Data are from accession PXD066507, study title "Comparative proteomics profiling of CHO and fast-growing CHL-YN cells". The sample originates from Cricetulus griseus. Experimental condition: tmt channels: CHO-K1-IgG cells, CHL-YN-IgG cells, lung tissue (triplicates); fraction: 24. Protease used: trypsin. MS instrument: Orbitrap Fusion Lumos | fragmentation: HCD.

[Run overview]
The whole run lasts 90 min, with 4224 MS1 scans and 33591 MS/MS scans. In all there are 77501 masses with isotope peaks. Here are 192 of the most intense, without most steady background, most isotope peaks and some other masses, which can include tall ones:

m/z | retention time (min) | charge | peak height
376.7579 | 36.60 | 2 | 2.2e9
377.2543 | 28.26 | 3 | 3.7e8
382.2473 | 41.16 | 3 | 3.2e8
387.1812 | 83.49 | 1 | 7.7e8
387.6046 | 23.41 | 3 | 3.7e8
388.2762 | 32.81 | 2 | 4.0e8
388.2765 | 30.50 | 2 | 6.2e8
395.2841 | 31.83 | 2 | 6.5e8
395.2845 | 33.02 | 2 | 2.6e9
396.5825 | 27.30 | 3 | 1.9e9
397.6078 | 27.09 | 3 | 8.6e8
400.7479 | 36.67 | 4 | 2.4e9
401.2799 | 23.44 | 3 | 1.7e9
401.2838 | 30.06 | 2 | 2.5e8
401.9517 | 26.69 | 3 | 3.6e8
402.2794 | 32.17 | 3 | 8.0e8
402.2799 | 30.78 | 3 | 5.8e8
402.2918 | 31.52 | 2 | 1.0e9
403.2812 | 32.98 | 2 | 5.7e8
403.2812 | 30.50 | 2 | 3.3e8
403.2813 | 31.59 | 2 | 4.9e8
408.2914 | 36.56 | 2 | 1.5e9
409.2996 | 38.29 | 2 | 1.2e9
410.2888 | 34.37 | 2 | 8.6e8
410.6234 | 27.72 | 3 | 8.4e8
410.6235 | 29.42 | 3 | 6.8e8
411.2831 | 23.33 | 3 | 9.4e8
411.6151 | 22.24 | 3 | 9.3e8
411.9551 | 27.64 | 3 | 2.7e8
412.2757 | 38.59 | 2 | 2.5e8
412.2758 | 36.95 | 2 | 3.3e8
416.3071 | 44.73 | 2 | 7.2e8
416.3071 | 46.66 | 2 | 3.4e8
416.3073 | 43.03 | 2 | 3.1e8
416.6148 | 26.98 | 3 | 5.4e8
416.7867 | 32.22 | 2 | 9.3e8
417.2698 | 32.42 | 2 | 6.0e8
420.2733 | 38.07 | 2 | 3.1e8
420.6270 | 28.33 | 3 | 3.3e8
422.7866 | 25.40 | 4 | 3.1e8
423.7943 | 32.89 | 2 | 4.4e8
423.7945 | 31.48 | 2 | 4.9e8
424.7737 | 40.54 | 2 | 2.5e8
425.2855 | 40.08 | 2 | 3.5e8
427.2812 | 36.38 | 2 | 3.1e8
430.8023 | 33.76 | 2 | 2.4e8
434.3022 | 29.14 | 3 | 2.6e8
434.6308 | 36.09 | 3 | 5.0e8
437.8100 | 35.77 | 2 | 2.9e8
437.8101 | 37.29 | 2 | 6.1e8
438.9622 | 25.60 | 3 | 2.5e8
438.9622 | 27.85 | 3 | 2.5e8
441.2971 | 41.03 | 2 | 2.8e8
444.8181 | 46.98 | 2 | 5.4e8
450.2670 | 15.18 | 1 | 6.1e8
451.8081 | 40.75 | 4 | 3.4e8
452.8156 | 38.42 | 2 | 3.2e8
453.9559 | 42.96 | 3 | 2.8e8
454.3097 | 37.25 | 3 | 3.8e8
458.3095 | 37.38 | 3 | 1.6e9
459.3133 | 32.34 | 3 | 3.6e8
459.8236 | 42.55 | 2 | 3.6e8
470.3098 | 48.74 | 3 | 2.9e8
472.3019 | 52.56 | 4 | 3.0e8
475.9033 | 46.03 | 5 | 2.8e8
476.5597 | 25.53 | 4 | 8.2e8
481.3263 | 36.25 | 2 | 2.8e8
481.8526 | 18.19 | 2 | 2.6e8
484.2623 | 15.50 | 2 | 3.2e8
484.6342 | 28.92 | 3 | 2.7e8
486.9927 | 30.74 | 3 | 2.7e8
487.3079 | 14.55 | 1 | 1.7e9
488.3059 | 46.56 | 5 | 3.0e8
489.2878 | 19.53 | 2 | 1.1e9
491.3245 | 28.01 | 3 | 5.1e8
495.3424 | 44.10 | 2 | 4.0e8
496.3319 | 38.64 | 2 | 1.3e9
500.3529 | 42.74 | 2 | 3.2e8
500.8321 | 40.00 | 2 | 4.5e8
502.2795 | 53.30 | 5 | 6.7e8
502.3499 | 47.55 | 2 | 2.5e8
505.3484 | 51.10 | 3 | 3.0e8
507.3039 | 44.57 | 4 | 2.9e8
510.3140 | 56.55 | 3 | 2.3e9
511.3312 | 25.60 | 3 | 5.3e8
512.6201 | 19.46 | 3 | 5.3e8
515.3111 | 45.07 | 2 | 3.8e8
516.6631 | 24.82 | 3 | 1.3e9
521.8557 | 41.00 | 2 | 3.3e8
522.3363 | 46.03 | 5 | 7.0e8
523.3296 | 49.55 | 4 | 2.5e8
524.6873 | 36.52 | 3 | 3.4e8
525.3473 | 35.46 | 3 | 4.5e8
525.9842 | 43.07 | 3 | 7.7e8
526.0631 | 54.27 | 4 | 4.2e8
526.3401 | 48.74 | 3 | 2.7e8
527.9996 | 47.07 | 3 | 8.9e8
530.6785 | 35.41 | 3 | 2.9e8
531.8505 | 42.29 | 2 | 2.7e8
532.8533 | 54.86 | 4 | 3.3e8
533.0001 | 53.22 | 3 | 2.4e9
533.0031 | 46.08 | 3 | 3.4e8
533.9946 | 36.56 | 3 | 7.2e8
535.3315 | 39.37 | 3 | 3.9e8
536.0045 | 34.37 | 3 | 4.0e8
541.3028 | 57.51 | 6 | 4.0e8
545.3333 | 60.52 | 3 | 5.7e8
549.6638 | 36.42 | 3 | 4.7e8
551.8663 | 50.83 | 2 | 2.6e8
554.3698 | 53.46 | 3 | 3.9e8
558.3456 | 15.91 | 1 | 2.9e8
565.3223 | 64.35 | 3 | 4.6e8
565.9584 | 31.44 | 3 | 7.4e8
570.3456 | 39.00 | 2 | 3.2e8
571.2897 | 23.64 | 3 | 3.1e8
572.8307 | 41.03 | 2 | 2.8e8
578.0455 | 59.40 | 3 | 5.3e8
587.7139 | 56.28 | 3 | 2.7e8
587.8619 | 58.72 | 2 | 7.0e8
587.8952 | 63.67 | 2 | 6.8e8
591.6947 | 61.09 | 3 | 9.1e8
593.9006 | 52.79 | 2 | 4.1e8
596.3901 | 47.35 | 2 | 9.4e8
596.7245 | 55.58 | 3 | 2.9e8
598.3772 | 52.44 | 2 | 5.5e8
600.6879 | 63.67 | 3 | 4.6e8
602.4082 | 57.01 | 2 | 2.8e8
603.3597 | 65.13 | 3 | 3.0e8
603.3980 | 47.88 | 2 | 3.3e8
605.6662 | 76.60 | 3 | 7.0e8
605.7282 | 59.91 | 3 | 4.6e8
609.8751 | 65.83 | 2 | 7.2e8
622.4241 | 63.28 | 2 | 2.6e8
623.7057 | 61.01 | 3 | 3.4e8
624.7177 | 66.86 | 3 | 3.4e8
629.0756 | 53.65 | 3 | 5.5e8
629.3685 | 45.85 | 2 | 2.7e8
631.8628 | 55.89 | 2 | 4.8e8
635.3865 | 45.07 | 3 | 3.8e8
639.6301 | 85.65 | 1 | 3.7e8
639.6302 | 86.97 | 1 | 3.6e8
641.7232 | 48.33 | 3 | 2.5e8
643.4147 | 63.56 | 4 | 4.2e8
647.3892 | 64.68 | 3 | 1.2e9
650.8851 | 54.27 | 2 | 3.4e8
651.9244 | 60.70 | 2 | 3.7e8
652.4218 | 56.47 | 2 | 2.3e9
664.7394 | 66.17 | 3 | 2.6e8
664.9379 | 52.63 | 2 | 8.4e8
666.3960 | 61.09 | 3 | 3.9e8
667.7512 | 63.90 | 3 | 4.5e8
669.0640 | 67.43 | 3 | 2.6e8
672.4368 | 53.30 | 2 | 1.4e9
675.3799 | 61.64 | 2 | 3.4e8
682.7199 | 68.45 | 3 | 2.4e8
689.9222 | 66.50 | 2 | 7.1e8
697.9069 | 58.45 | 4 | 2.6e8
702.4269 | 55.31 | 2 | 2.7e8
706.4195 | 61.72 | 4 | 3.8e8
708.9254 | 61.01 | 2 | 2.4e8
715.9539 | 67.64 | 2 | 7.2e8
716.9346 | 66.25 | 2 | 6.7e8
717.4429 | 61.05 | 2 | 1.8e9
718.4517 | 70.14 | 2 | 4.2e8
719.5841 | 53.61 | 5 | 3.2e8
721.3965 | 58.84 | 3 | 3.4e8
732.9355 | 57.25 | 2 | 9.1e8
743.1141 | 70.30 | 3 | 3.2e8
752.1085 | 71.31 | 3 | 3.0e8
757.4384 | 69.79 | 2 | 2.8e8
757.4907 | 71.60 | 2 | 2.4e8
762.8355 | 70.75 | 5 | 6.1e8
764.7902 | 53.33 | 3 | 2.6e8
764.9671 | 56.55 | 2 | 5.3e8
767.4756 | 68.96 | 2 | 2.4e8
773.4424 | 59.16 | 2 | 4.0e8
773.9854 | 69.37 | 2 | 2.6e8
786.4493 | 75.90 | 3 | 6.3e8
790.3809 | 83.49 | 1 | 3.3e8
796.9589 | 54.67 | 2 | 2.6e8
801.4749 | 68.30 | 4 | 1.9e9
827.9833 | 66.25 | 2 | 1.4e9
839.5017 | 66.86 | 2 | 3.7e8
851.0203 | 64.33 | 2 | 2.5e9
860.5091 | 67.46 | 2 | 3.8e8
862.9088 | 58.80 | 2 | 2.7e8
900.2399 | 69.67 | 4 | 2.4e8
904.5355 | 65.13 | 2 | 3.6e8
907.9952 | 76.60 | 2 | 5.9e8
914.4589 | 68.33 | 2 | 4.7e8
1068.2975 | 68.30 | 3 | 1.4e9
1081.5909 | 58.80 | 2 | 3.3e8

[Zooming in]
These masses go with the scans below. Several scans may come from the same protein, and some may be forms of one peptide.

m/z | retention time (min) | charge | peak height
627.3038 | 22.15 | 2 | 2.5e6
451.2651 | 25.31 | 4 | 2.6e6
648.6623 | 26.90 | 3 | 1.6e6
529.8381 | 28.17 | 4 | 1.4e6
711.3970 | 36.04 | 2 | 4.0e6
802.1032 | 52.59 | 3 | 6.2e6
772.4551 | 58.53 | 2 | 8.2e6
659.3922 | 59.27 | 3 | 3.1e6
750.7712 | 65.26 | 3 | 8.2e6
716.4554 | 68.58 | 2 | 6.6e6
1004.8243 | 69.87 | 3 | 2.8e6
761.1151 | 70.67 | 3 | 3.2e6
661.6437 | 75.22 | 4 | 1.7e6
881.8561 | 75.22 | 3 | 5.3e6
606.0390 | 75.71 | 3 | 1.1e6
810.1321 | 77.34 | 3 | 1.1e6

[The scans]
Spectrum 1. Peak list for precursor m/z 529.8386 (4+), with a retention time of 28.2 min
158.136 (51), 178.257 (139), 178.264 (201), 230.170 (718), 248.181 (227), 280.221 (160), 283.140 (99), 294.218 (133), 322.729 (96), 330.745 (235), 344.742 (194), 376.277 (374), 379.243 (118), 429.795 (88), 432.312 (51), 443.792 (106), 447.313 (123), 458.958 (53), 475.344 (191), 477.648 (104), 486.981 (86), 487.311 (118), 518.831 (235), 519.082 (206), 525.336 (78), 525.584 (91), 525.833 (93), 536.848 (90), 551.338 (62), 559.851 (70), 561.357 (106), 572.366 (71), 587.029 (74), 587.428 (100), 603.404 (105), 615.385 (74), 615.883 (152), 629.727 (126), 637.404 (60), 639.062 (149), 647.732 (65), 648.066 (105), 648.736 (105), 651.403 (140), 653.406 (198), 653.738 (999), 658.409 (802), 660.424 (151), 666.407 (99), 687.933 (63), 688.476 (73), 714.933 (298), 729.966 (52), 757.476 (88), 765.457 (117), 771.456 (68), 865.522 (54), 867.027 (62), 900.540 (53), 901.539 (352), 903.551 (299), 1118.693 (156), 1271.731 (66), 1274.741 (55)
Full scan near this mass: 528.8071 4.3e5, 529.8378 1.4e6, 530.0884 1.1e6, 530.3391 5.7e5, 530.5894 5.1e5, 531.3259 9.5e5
Putative IDs:
1) (tmt)-K(tmt)TPTSAGK(tmt)PNAK(tmt) (99%)
Peak labels:
658.409: y4
230.170: tag ion
376.277: y1
714.933: y10^2+
344.742: b2^2+
615.883: y8^2+
294.218: b1^2+
447.313: y2
487.311: b5^2+
765.457: y11^2+
561.357: y3
443.792: b4^2+
587.428: b1
283.140: PNA internal
666.407: y9^2+
525.833: prec-17^4+ 13C
525.584: prec-17^4+
536.848: y6^2+
486.981: b8^3+
525.336: prec-18^4+
688.476: b2
572.366: y7^2+
771.456: PTSAGK(tmt) internal
551.338: b7^2+
729.966: b8^2+

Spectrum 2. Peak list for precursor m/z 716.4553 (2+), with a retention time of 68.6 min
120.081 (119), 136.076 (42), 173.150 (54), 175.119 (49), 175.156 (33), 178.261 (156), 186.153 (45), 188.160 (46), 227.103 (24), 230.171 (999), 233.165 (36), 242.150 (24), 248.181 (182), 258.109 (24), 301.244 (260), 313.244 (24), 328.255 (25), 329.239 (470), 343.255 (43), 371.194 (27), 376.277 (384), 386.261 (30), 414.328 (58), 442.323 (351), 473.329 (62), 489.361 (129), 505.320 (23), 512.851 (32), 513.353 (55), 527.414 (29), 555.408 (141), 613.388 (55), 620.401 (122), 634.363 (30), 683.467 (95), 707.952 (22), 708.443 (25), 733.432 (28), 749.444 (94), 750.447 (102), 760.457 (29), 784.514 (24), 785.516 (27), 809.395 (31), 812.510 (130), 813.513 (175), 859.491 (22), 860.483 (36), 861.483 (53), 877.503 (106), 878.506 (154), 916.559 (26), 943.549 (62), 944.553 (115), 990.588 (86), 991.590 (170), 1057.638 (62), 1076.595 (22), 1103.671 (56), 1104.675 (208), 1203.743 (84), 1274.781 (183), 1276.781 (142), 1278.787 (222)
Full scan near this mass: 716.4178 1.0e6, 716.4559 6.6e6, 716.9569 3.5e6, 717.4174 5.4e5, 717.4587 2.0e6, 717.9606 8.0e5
Putative IDs:
1) (tmt)-VIIQEMLK(tmt) (99%)
Peak labels:
230.171: tag ion
329.239: b1
376.277: y1
442.323: b2
301.244: a1
555.408: b3
812.510: b5
489.361: y2
620.401: y3
877.503: y5
683.467: b4
749.444: y4
990.588: y6
943.549: b6
414.328: a2
1103.671: y7
860.483: y5-17
527.414: a3
371.194: IQE internal
784.514: a5
859.491: y5-18

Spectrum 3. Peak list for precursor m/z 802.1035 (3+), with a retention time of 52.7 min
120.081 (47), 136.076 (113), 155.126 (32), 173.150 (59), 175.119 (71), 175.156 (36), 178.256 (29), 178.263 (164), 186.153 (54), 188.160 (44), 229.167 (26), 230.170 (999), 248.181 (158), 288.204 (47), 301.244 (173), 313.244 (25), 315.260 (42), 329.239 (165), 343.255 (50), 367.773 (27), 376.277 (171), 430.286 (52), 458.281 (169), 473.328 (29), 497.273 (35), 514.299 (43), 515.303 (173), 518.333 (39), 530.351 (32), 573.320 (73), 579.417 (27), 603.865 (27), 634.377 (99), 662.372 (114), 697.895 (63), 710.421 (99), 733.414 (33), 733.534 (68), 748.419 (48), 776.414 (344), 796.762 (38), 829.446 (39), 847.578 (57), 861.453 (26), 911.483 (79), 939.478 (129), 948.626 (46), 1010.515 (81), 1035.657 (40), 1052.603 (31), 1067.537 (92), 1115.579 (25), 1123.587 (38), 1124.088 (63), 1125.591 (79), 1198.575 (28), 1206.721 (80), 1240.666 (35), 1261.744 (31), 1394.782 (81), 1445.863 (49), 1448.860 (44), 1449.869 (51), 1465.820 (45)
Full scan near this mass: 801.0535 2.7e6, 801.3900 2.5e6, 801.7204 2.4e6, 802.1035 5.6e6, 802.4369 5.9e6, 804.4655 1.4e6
Putative IDs:
1) (tmt)-VEGFNYAGMGNSTNK(tmt)K(tmt) (99%)
Peak labels:
230.170: tag ion
776.414: b5
301.244: a1
515.303: b3
376.277: y1
458.281: b2
329.239: b1
939.478: b6
662.372: b4
136.076: immonium Y
634.377: a4
1067.537: b8
1394.782: y9
1010.515: b7
1206.721: y7
911.483: a6
733.534: y2
697.895: y9^2+
847.578: y3
430.286: a2
748.419: a5
120.081: immonium F
948.626: y4
1465.820: y10
1035.657: y5
518.333: y5^2+
733.414: y10^2+
1198.575: b9
603.865: y7^2+

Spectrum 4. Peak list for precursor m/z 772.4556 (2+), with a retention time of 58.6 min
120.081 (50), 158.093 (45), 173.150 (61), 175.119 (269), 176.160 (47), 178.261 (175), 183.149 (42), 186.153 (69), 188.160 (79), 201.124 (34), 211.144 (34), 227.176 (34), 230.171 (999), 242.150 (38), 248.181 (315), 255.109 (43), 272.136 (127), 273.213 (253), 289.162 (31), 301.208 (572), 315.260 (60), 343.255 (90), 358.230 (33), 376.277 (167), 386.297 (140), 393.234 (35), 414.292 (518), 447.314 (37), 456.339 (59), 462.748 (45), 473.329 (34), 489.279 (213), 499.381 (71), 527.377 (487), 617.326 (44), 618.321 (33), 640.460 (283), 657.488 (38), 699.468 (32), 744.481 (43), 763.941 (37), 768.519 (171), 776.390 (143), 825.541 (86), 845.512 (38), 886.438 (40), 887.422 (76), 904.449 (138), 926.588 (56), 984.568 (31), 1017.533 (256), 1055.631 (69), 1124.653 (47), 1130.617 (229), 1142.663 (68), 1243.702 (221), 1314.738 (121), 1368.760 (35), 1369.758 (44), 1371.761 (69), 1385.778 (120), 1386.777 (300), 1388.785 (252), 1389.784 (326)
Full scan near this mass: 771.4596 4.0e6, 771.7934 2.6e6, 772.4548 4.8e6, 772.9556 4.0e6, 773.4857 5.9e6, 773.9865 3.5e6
Putative IDs:
1) (tmt)-ALLLQGTESLNR (99%)
Peak labels:
230.171: tag ion
301.208: b1
414.292: b2
527.377: b3
640.460: b4
175.119: y1
1017.533: y9
273.213: a1
1130.617: y10
1243.702: y11
489.279: y4
768.519: b5
776.390: y7
386.297: a2
904.449: y8
272.136: y2-17
825.541: b6
887.422: y8-17
499.381: a3
1055.631: b8
1142.663: b9
926.588: b7
1124.653: b9-18
158.093: y1-17
886.438: y8-18
242.150: LQ internal
763.941: prec-17^2+
201.124: SL internal
227.176: LL internal
618.321: y5
289.162: y2

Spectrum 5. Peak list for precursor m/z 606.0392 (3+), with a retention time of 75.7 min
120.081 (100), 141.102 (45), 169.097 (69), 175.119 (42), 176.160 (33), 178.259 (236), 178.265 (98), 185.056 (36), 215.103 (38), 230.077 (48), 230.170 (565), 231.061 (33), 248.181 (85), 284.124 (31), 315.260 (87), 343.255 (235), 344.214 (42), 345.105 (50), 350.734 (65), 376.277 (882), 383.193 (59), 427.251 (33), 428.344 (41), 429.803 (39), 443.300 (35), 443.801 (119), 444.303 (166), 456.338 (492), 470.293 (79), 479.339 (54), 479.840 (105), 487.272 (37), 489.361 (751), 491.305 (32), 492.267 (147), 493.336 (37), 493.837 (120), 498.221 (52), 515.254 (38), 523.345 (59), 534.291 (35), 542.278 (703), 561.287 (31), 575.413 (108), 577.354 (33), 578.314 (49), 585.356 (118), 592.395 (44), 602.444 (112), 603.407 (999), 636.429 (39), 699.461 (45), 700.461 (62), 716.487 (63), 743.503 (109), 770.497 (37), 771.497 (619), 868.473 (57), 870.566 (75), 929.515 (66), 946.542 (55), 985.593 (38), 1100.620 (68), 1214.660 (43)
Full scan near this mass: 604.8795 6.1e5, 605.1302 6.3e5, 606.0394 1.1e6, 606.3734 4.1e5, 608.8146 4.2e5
Putative IDs:
1) (tmt)-LLFPAVDDNLLK(tmt) (99%)
Peak labels:
603.407: b3
376.277: y1
489.361: y2
771.497: b5
230.170: tag ion
456.338: b2
343.255: b1
602.444: y3
743.503: a5
575.413: a3
120.081: immonium F
315.260: a1
870.566: b6
169.097: PA internal
1100.620: b8
929.515: y6-17
716.487: y4
700.461: b4
383.193: PAVD internal
946.542: y6
498.221: PAVDD internal
345.105: DDN internal
230.077: DN internal
699.461: y4-17
141.102: PA-28 internal
1214.660: b9
428.344: a2
985.593: b7
215.103: VD internal
231.061: DD internal

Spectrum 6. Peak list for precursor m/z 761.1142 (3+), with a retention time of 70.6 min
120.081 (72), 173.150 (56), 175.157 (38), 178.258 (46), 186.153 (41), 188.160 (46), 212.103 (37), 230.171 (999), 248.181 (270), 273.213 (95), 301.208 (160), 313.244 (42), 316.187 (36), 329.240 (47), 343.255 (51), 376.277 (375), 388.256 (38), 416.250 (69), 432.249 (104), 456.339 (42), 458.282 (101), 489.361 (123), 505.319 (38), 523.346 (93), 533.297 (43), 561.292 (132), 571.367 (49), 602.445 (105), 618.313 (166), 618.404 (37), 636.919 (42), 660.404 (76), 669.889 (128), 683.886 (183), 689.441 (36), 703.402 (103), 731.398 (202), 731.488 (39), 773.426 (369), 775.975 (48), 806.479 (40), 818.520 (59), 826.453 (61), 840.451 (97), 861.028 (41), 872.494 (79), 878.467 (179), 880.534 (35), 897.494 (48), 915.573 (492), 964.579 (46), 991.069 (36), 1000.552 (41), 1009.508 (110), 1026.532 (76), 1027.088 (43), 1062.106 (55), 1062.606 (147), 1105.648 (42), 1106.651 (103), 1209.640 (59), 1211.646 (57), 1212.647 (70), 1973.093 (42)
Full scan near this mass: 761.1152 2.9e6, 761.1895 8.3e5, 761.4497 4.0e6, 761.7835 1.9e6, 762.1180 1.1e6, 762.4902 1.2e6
Putative IDs:
1) (tmt)-AMEGIFMK(tmt)PSELLK(tmt) (99%)
Peak labels:
230.171: tag ion
915.573: y6
376.277: y1
731.398: b5
683.886: b8^2+
878.467: b6
618.313: b4
301.208: b1
561.292: b3
489.361: y2
1009.508: b7
602.445: y3
432.249: b2
703.402: a5
840.451: b11^2+
273.213: a1
120.081: immonium F
818.520: y5
775.975: y9^2+
533.297: a3
636.919: y7^2+
861.028: y11^2+
731.488: y4
991.069: y13^2+

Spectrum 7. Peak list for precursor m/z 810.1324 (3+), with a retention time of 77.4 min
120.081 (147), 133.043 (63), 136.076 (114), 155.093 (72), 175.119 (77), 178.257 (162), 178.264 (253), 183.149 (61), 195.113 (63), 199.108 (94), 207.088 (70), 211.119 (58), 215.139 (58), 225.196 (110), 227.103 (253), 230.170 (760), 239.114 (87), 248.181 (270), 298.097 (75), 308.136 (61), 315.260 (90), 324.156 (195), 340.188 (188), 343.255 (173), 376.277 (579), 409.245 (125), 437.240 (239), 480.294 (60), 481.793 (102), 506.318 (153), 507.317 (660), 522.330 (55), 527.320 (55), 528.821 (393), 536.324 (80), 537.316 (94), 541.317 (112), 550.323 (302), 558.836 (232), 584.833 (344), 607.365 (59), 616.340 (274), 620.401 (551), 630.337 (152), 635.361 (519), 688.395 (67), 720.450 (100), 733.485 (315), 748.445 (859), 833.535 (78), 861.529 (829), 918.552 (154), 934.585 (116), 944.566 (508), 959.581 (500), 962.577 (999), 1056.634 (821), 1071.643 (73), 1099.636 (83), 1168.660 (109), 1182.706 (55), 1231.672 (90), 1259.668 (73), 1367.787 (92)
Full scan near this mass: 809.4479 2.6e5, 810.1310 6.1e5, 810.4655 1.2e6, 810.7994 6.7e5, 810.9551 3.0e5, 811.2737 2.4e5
Putative IDs:
1) (tmt)-LYELLTHC(cam)IPPEIIMK(tmt) (99%)
Peak labels:
962.577: b6
748.445: b4
861.529: b5
1056.634: y7
230.170: tag ion
507.317: y2
376.277: y1
620.401: y3
635.361: b3
944.566: b6-18
959.581: y6
528.821: y7^2+
733.485: y4
550.323: b7^2+
227.103: PE internal
437.240: IPPE internal
324.156: PPE internal
340.188: PEI internal
343.255: b1
506.318: b2
630.337: b8^2+
934.585: a6
136.076: immonium Y
541.317: b7-18^2+
720.450: a4
199.108: PE-28 internal
315.260: a1
1231.672: a8
239.114: TH internal
1099.636: b7
833.535: a5
298.097: HC(cam) internal
1259.668: b8
1071.643: a7
133.043: immonium C(cam)
195.113: PP internal
480.294: y6^2+
607.365: a3
215.139: LT internal
211.119: TH-28 internal

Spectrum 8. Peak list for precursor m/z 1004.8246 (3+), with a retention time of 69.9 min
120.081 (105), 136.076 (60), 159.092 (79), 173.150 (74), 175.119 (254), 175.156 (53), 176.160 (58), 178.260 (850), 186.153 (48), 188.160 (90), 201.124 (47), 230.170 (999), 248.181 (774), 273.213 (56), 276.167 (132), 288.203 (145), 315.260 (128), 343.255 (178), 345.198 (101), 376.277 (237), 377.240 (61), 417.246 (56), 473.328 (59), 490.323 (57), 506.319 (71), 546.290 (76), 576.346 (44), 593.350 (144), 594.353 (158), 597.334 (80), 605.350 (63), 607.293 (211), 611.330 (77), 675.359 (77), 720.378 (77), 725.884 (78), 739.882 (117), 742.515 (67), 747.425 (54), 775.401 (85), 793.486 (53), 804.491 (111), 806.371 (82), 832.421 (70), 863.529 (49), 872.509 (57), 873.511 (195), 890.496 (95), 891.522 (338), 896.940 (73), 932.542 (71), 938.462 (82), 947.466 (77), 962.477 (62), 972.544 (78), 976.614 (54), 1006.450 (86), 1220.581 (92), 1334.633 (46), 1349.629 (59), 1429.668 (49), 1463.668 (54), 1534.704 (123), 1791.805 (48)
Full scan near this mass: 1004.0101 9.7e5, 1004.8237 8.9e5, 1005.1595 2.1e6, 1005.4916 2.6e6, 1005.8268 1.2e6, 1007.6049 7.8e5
Putative IDs:
1) (tmt)-DFDEK(tmt)QQEANETLAEMEEELR (99%)
Peak labels:
230.170: tag ion
175.119: y1
607.293: b3
288.203: y2
1534.704: y13
739.882: b8^2+
120.081: immonium F
345.198: b1
1220.581: y10
1006.450: y8
775.401: b9^2+
806.371: y6
938.462: b12-18^2+
947.466: b12^2+
611.330: b6^2+
675.359: b7^2+
546.290: y4
896.940: b11^2+
832.421: b10^2+
1349.629: y11
417.246: y3
1463.668: y12
1791.805: y15
1334.633: y20^2+

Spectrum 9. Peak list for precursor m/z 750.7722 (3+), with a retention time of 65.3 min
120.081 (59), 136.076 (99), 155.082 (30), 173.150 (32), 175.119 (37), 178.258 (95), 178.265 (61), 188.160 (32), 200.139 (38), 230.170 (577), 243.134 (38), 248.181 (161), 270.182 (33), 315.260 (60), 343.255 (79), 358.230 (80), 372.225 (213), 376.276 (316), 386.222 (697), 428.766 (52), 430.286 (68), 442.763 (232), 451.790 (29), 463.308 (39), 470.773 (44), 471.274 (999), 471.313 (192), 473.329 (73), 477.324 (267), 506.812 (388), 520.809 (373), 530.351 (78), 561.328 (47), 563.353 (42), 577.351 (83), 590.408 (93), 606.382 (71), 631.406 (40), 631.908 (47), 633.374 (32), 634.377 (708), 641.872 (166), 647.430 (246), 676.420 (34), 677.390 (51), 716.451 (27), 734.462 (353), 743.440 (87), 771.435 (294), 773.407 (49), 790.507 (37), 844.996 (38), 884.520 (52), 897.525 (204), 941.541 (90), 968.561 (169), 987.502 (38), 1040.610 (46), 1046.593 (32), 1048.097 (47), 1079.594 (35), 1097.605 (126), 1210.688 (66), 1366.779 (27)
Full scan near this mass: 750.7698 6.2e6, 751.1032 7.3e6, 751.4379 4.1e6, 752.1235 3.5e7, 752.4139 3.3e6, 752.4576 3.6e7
Putative IDs:
1) (tmt)-QLYHLGVIEAYSGLTK(tmt) (99%)
Peak labels:
471.274: b6^2+
634.377: b3
386.222: b4^2+
230.170: tag ion
520.809: b7^2+
734.462: y5
376.276: y1
771.435: b4
477.324: y2
647.430: y4
442.763: b5^2+
897.525: y6
471.313: b2
968.561: y7
641.872: b9^2+
1097.605: y8
136.076: immonium Y
590.408: y3
941.541: b6
743.440: a4
577.351: b8^2+
358.230: b1
606.382: a3
1210.688: y9
884.520: b5
677.390: b10^2+
1040.610: b7
243.134: IE internal
1079.594: y8-18
270.182: LGV internal
1366.779: y11
716.451: y5-18

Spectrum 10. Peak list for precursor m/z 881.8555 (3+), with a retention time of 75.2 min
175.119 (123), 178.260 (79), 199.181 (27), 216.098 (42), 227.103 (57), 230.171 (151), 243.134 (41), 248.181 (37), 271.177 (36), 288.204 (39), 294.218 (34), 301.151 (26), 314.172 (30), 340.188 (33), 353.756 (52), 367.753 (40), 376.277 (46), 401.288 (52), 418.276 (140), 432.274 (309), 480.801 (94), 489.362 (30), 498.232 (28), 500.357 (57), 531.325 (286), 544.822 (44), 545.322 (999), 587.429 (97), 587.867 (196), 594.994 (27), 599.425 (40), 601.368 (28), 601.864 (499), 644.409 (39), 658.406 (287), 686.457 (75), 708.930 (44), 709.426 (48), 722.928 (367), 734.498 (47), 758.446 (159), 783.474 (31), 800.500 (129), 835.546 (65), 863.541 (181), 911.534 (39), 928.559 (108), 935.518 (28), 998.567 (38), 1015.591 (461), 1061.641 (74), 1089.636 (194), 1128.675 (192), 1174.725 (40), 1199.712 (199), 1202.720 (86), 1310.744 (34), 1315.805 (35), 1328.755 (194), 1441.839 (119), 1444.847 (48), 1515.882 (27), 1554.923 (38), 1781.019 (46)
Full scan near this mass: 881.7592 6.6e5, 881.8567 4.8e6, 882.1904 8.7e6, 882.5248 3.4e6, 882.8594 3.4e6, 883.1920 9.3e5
Putative IDs:
1) (tmt)-K(tmt)FEPEILEAISQNSVVIIR (99%)
Peak labels:
545.322: b5^2+
601.864: b6^2+
1015.591: y9
722.928: b8^2+
432.274: b3^2+
658.406: b7^2+
1199.712: y11
1089.636: b5
1328.755: y12
1128.675: y10
863.541: b3
758.446: b9^2+
230.171: tag ion
800.500: y7
175.119: y1
1441.839: y13
928.559: y8
587.429: b1
480.801: b4^2+
1202.720: b6
686.457: y6
1061.641: a5
835.546: a3
500.357: y4
227.103: EP internal
401.288: y3
1444.847: b8
734.498: b2
1781.019: y16
216.098: SQ internal
243.134: EI internal
1174.725: a6
599.425: y5
367.753: b2^2+
911.534: y8-17
288.204: y2
998.567: y9-17
1554.923: y14
271.177: y2-17
1315.805: b7
1310.744: y12-18
294.218: b1^2+
340.188: PEI internal
783.474: y7-17
314.172: LEA internal
1515.882: b9
301.151: NSV internal

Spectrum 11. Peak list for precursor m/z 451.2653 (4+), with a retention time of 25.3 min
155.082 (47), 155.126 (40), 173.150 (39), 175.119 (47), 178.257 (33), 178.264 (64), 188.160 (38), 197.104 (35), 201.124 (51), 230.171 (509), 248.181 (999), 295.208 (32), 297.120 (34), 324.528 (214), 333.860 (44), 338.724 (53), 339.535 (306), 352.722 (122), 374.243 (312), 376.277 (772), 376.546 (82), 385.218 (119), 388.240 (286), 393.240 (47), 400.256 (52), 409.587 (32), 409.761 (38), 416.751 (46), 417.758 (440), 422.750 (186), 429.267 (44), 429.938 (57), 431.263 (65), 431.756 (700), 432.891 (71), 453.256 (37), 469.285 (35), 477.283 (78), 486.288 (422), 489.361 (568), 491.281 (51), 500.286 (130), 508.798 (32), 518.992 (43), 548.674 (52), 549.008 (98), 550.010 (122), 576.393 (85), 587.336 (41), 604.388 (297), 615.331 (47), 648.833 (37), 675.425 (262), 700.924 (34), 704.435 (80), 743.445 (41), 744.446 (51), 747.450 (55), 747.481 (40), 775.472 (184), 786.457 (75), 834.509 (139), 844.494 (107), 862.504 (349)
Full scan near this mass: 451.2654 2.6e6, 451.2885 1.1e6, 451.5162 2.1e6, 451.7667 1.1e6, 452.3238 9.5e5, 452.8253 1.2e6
Putative IDs: no reliable match

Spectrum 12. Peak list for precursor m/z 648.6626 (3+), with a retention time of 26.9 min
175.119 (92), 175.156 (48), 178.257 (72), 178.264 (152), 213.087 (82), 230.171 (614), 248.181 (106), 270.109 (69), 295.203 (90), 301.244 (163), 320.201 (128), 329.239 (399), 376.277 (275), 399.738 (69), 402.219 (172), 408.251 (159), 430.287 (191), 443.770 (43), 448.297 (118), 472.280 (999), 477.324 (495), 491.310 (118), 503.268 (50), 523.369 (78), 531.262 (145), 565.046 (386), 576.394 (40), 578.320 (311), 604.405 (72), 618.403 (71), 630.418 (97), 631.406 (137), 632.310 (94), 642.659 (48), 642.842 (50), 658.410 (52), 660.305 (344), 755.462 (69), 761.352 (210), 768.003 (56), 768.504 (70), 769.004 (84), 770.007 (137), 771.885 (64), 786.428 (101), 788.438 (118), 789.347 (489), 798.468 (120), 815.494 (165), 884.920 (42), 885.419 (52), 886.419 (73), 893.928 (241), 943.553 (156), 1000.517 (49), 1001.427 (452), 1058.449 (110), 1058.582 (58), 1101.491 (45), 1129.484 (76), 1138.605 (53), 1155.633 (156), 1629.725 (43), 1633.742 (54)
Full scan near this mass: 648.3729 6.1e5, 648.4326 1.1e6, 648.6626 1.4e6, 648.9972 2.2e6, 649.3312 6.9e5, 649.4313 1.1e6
Putative IDs:
1) (tmt)-GDEEEPDGAPEK(tmt)GR (99%)
Peak labels:
472.280: y7^2+
230.171: tag ion
789.347: b5
1001.427: b7
660.305: b4
578.320: y9^2+
761.352: a5
402.219: b2
815.494: y5
408.251: y5^2+
943.553: y7
1155.633: y9
531.262: b3
798.468: y5-17
1058.449: b8
632.310: a4
175.119: y1
295.203: y3^2+
213.087: PD internal
1129.484: b9
270.109: PDG internal
399.738: y5-17^2+
771.885: y12^2+
1058.582: y8
1138.605: y9-17
503.268: a3
642.842: y10^2+
642.659: prec-18^3+
1101.491: a9
443.770: y6^2+

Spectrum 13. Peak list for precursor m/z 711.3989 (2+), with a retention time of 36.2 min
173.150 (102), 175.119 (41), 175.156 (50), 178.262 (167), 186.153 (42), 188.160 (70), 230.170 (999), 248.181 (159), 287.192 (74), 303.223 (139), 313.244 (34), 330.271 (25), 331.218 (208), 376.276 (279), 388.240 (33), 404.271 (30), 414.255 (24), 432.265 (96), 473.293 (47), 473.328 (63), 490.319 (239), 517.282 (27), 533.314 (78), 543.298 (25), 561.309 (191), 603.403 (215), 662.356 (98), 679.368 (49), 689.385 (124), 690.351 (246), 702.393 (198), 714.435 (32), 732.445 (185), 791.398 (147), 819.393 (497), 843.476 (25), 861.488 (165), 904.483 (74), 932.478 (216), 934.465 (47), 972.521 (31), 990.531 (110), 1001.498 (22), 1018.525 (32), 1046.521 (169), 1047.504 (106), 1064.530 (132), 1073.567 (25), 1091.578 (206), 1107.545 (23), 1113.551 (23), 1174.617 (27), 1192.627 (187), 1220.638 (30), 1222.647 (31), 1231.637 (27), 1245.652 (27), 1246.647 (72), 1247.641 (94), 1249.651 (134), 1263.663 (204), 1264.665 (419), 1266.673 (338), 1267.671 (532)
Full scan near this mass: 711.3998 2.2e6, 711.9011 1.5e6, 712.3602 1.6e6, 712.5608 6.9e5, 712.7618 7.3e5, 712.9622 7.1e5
Putative IDs:
1) (tmt)-TTEEELNK(tmt) (99%)
Peak labels:
230.170: tag ion
819.393: b5
376.276: y1
690.351: b4
490.319: y2
932.478: b6
603.403: y3
331.218: b1
1091.578: y7
702.393: prec-18^2+
561.309: b3
732.445: y4
1046.521: b7
861.488: y5
791.398: a5
303.223: a1
990.531: y6
662.356: a4
432.265: b2
533.314: a3
904.483: a6
473.293: y2-17
1018.525: a7
714.435: y4-18
972.521: y6-18
404.271: a2
1073.567: y7-18
843.476: y5-18
543.298: b3-18
414.255: b2-18

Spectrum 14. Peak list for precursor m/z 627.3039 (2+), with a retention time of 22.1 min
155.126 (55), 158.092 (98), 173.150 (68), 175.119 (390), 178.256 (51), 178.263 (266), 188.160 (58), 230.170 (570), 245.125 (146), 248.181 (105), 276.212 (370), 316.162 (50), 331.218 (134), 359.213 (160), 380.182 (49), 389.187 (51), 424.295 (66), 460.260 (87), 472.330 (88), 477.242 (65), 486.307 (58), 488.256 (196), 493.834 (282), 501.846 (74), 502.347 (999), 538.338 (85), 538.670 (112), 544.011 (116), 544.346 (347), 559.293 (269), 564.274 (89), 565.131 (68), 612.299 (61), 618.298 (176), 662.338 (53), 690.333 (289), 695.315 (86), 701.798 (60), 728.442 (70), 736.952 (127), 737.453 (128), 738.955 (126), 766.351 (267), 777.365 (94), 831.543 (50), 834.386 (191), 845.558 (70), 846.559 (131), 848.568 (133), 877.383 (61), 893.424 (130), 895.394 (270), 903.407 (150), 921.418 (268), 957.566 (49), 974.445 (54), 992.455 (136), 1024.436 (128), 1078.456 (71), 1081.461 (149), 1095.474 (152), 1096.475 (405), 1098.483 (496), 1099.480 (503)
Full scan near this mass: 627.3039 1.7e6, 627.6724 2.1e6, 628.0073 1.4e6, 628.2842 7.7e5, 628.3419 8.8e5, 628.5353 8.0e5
Putative IDs:
1) (tmt)-EEAMSGSASR (99%)
Peak labels:
230.170: tag ion
175.119: y1
690.333: b4
895.394: y9
559.293: b3
921.418: b7
766.351: y8
488.256: b2
834.386: b6
618.298: prec-18^2+
359.213: b1
903.407: b7-18
245.125: y2-17
992.455: b8
331.218: a1
893.424: a7
158.092: y1-17
777.365: b5
564.274: y6
460.260: a2
695.315: y7
477.242: y5
877.383: y9-18
974.445: b8-18
662.338: a4
316.162: y3-17

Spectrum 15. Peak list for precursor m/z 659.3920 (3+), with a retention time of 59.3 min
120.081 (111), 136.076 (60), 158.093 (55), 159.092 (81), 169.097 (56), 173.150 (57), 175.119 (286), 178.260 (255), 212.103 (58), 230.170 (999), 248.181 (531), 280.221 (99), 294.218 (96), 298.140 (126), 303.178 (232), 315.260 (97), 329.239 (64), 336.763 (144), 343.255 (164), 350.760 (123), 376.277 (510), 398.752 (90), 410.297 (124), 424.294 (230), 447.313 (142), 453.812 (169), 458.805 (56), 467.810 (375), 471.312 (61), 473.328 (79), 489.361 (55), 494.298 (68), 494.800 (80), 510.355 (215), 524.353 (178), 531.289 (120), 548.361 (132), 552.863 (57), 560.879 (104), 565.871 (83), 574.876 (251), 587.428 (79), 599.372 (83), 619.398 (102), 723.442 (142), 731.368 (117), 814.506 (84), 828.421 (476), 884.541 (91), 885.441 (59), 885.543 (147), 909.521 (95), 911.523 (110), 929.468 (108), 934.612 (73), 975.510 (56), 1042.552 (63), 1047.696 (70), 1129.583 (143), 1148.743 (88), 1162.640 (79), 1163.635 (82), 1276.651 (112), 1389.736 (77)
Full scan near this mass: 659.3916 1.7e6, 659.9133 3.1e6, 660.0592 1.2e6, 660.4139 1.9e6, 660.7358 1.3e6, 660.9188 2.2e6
Putative IDs:
1) (tmt)-K(tmt)LFSLTPAEVEQR (99%)
Peak labels:
230.170: tag ion
828.421: y7
467.810: b4^2+
175.119: y1
574.876: b6^2+
303.178: y2
424.294: b3^2+
524.353: b5^2+
1129.583: y10
723.442: b9^2+
298.140: PAE internal
350.760: b2^2+
531.289: y4
731.368: y6
1276.651: y11
120.081: immonium F
929.468: y8
294.218: b1^2+
1148.743: b6
565.871: b6-18^2+
587.428: b1
1389.736: y12
934.612: b4
1047.696: b5
1042.552: y9
458.805: b4-18^2+
158.093: y1-17

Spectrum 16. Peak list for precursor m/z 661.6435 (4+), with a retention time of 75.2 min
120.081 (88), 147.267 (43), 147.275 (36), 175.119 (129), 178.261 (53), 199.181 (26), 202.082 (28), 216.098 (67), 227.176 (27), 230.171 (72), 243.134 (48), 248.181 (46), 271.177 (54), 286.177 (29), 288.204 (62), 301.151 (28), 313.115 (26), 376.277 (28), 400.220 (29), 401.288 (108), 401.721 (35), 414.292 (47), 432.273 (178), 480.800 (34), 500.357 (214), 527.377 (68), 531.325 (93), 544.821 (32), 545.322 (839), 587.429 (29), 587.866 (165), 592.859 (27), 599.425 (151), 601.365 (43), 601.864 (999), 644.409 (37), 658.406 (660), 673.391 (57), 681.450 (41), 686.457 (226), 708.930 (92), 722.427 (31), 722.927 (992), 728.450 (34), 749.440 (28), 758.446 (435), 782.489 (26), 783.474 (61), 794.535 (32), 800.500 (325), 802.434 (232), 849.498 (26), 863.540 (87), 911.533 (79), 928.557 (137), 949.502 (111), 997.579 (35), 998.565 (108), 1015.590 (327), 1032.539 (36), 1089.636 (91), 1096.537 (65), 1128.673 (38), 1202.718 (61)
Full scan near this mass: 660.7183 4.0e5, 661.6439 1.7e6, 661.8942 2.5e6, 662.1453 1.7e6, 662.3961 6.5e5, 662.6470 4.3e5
The same neutral mass as scan 10, at another charge and at about the same time. Shared peaks include that scan's y3, y4, y5, y6, y7, y8, y9 and y10.
Putative IDs:
1) (tmt)-K(tmt)FEPEILEAISQNSVVIIR (99%)
Peak labels:
601.864: b6^2+
722.927: b8^2+
545.322: b5^2+
658.406: b7^2+
758.446: b9^2+
1015.590: y9
800.500: y7
686.457: y6
500.357: y4
432.273: b3^2+
599.425: y5
928.557: y8
175.119: y1
401.288: y3
998.565: y9-17
1089.636: b5
120.081: immonium F
863.540: b3
911.533: y8-17
230.171: tag ion
216.098: SQ internal
288.204: y2
783.474: y7-17
1202.718: b6
271.177: y2-17
243.134: EI internal
1128.673: y10
997.579: y9-18
480.800: b4^2+
587.429: b1
400.220: AISQ internal
286.177: SVV internal
301.151: NSV internal
202.082: NS internal
749.440: b9-18^2+
227.176: IL internal
592.859: b6-18^2+
849.498: b11-18^2+
199.181: IL-28 internal
782.489: y7-18

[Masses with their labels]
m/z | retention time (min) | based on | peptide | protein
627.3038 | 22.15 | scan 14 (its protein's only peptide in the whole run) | (tmt)-EEAMSGSASR | Phactr4 (rests on one peptide)
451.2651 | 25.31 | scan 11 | unassigned | -
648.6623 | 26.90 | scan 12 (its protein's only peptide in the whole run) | (tmt)-GDEEEPDGAPEK(tmt)GR | Pawr (rests on one peptide)
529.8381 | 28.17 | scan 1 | (tmt)-K(tmt)TPTSAGK(tmt)PNAK(tmt) | Top2b
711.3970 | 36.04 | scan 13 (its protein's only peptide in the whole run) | (tmt)-TTEEELNK(tmt) | Vps8 (rests on one peptide)
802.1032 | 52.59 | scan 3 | (tmt)-VEGFNYAGMGNSTNK(tmt)K(tmt) | Dhx9
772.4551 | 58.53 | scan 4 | (tmt)-ALLLQGTESLNR | NADP-retinol dehydrogenase (A0A061I382)
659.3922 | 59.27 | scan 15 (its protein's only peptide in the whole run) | (tmt)-K(tmt)LFSLTPAEVEQR | Snx17 (rests on one peptide)
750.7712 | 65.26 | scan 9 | (tmt)-QLYHLGVIEAYSGLTK(tmt) | Dhx9
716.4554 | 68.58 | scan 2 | (tmt)-VIIQEMLK(tmt) | Rfc3
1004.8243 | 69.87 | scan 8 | (tmt)-DFDEK(tmt)QQEANETLAEMEEELR | NADP-retinol dehydrogenase (A0A061I382)
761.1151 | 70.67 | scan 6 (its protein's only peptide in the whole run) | (tmt)-AMEGIFMK(tmt)PSELLK(tmt) | Sdf2 (rests on one peptide)
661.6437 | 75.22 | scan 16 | (tmt)-K(tmt)FEPEILEAISQNSVVIIR | Dhx9
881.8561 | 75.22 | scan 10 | (tmt)-K(tmt)FEPEILEAISQNSVVIIR | Dhx9
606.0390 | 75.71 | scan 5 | (tmt)-LLFPAVDDNLLK(tmt) | Top2b
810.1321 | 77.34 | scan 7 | (tmt)-LYELLTHC(cam)IPPEIIMK(tmt) | Rfc3

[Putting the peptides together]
- Scans 1 and 5: 2 peptides of DNA topoisomerase 2 (Top2b, A0A098KXG8). These scans cover residues 825-836 and 1304-1315 of its 1612 residues.
- Scans 2 and 7: 2 peptides of Replication factor C subunit 3 (Rfc3, A0A061I1V0). These scans cover residues 106-113 and 278-293 of its 356 residues.
- Scans 3, 9, 10 and 16: 3 peptides of ATP-dependent RNA helicase A (Dhx9, A0A9J7G2T1). These scans cover residues 40-55, 253-268 and 396-414 of its 1388 residues.
- Scans 4 and 8: 2 peptides of NADP-retinol dehydrogenase (H671_5g13949, A0A061I382). These scans cover residues 346-366 and 429-440 of its 531 residues.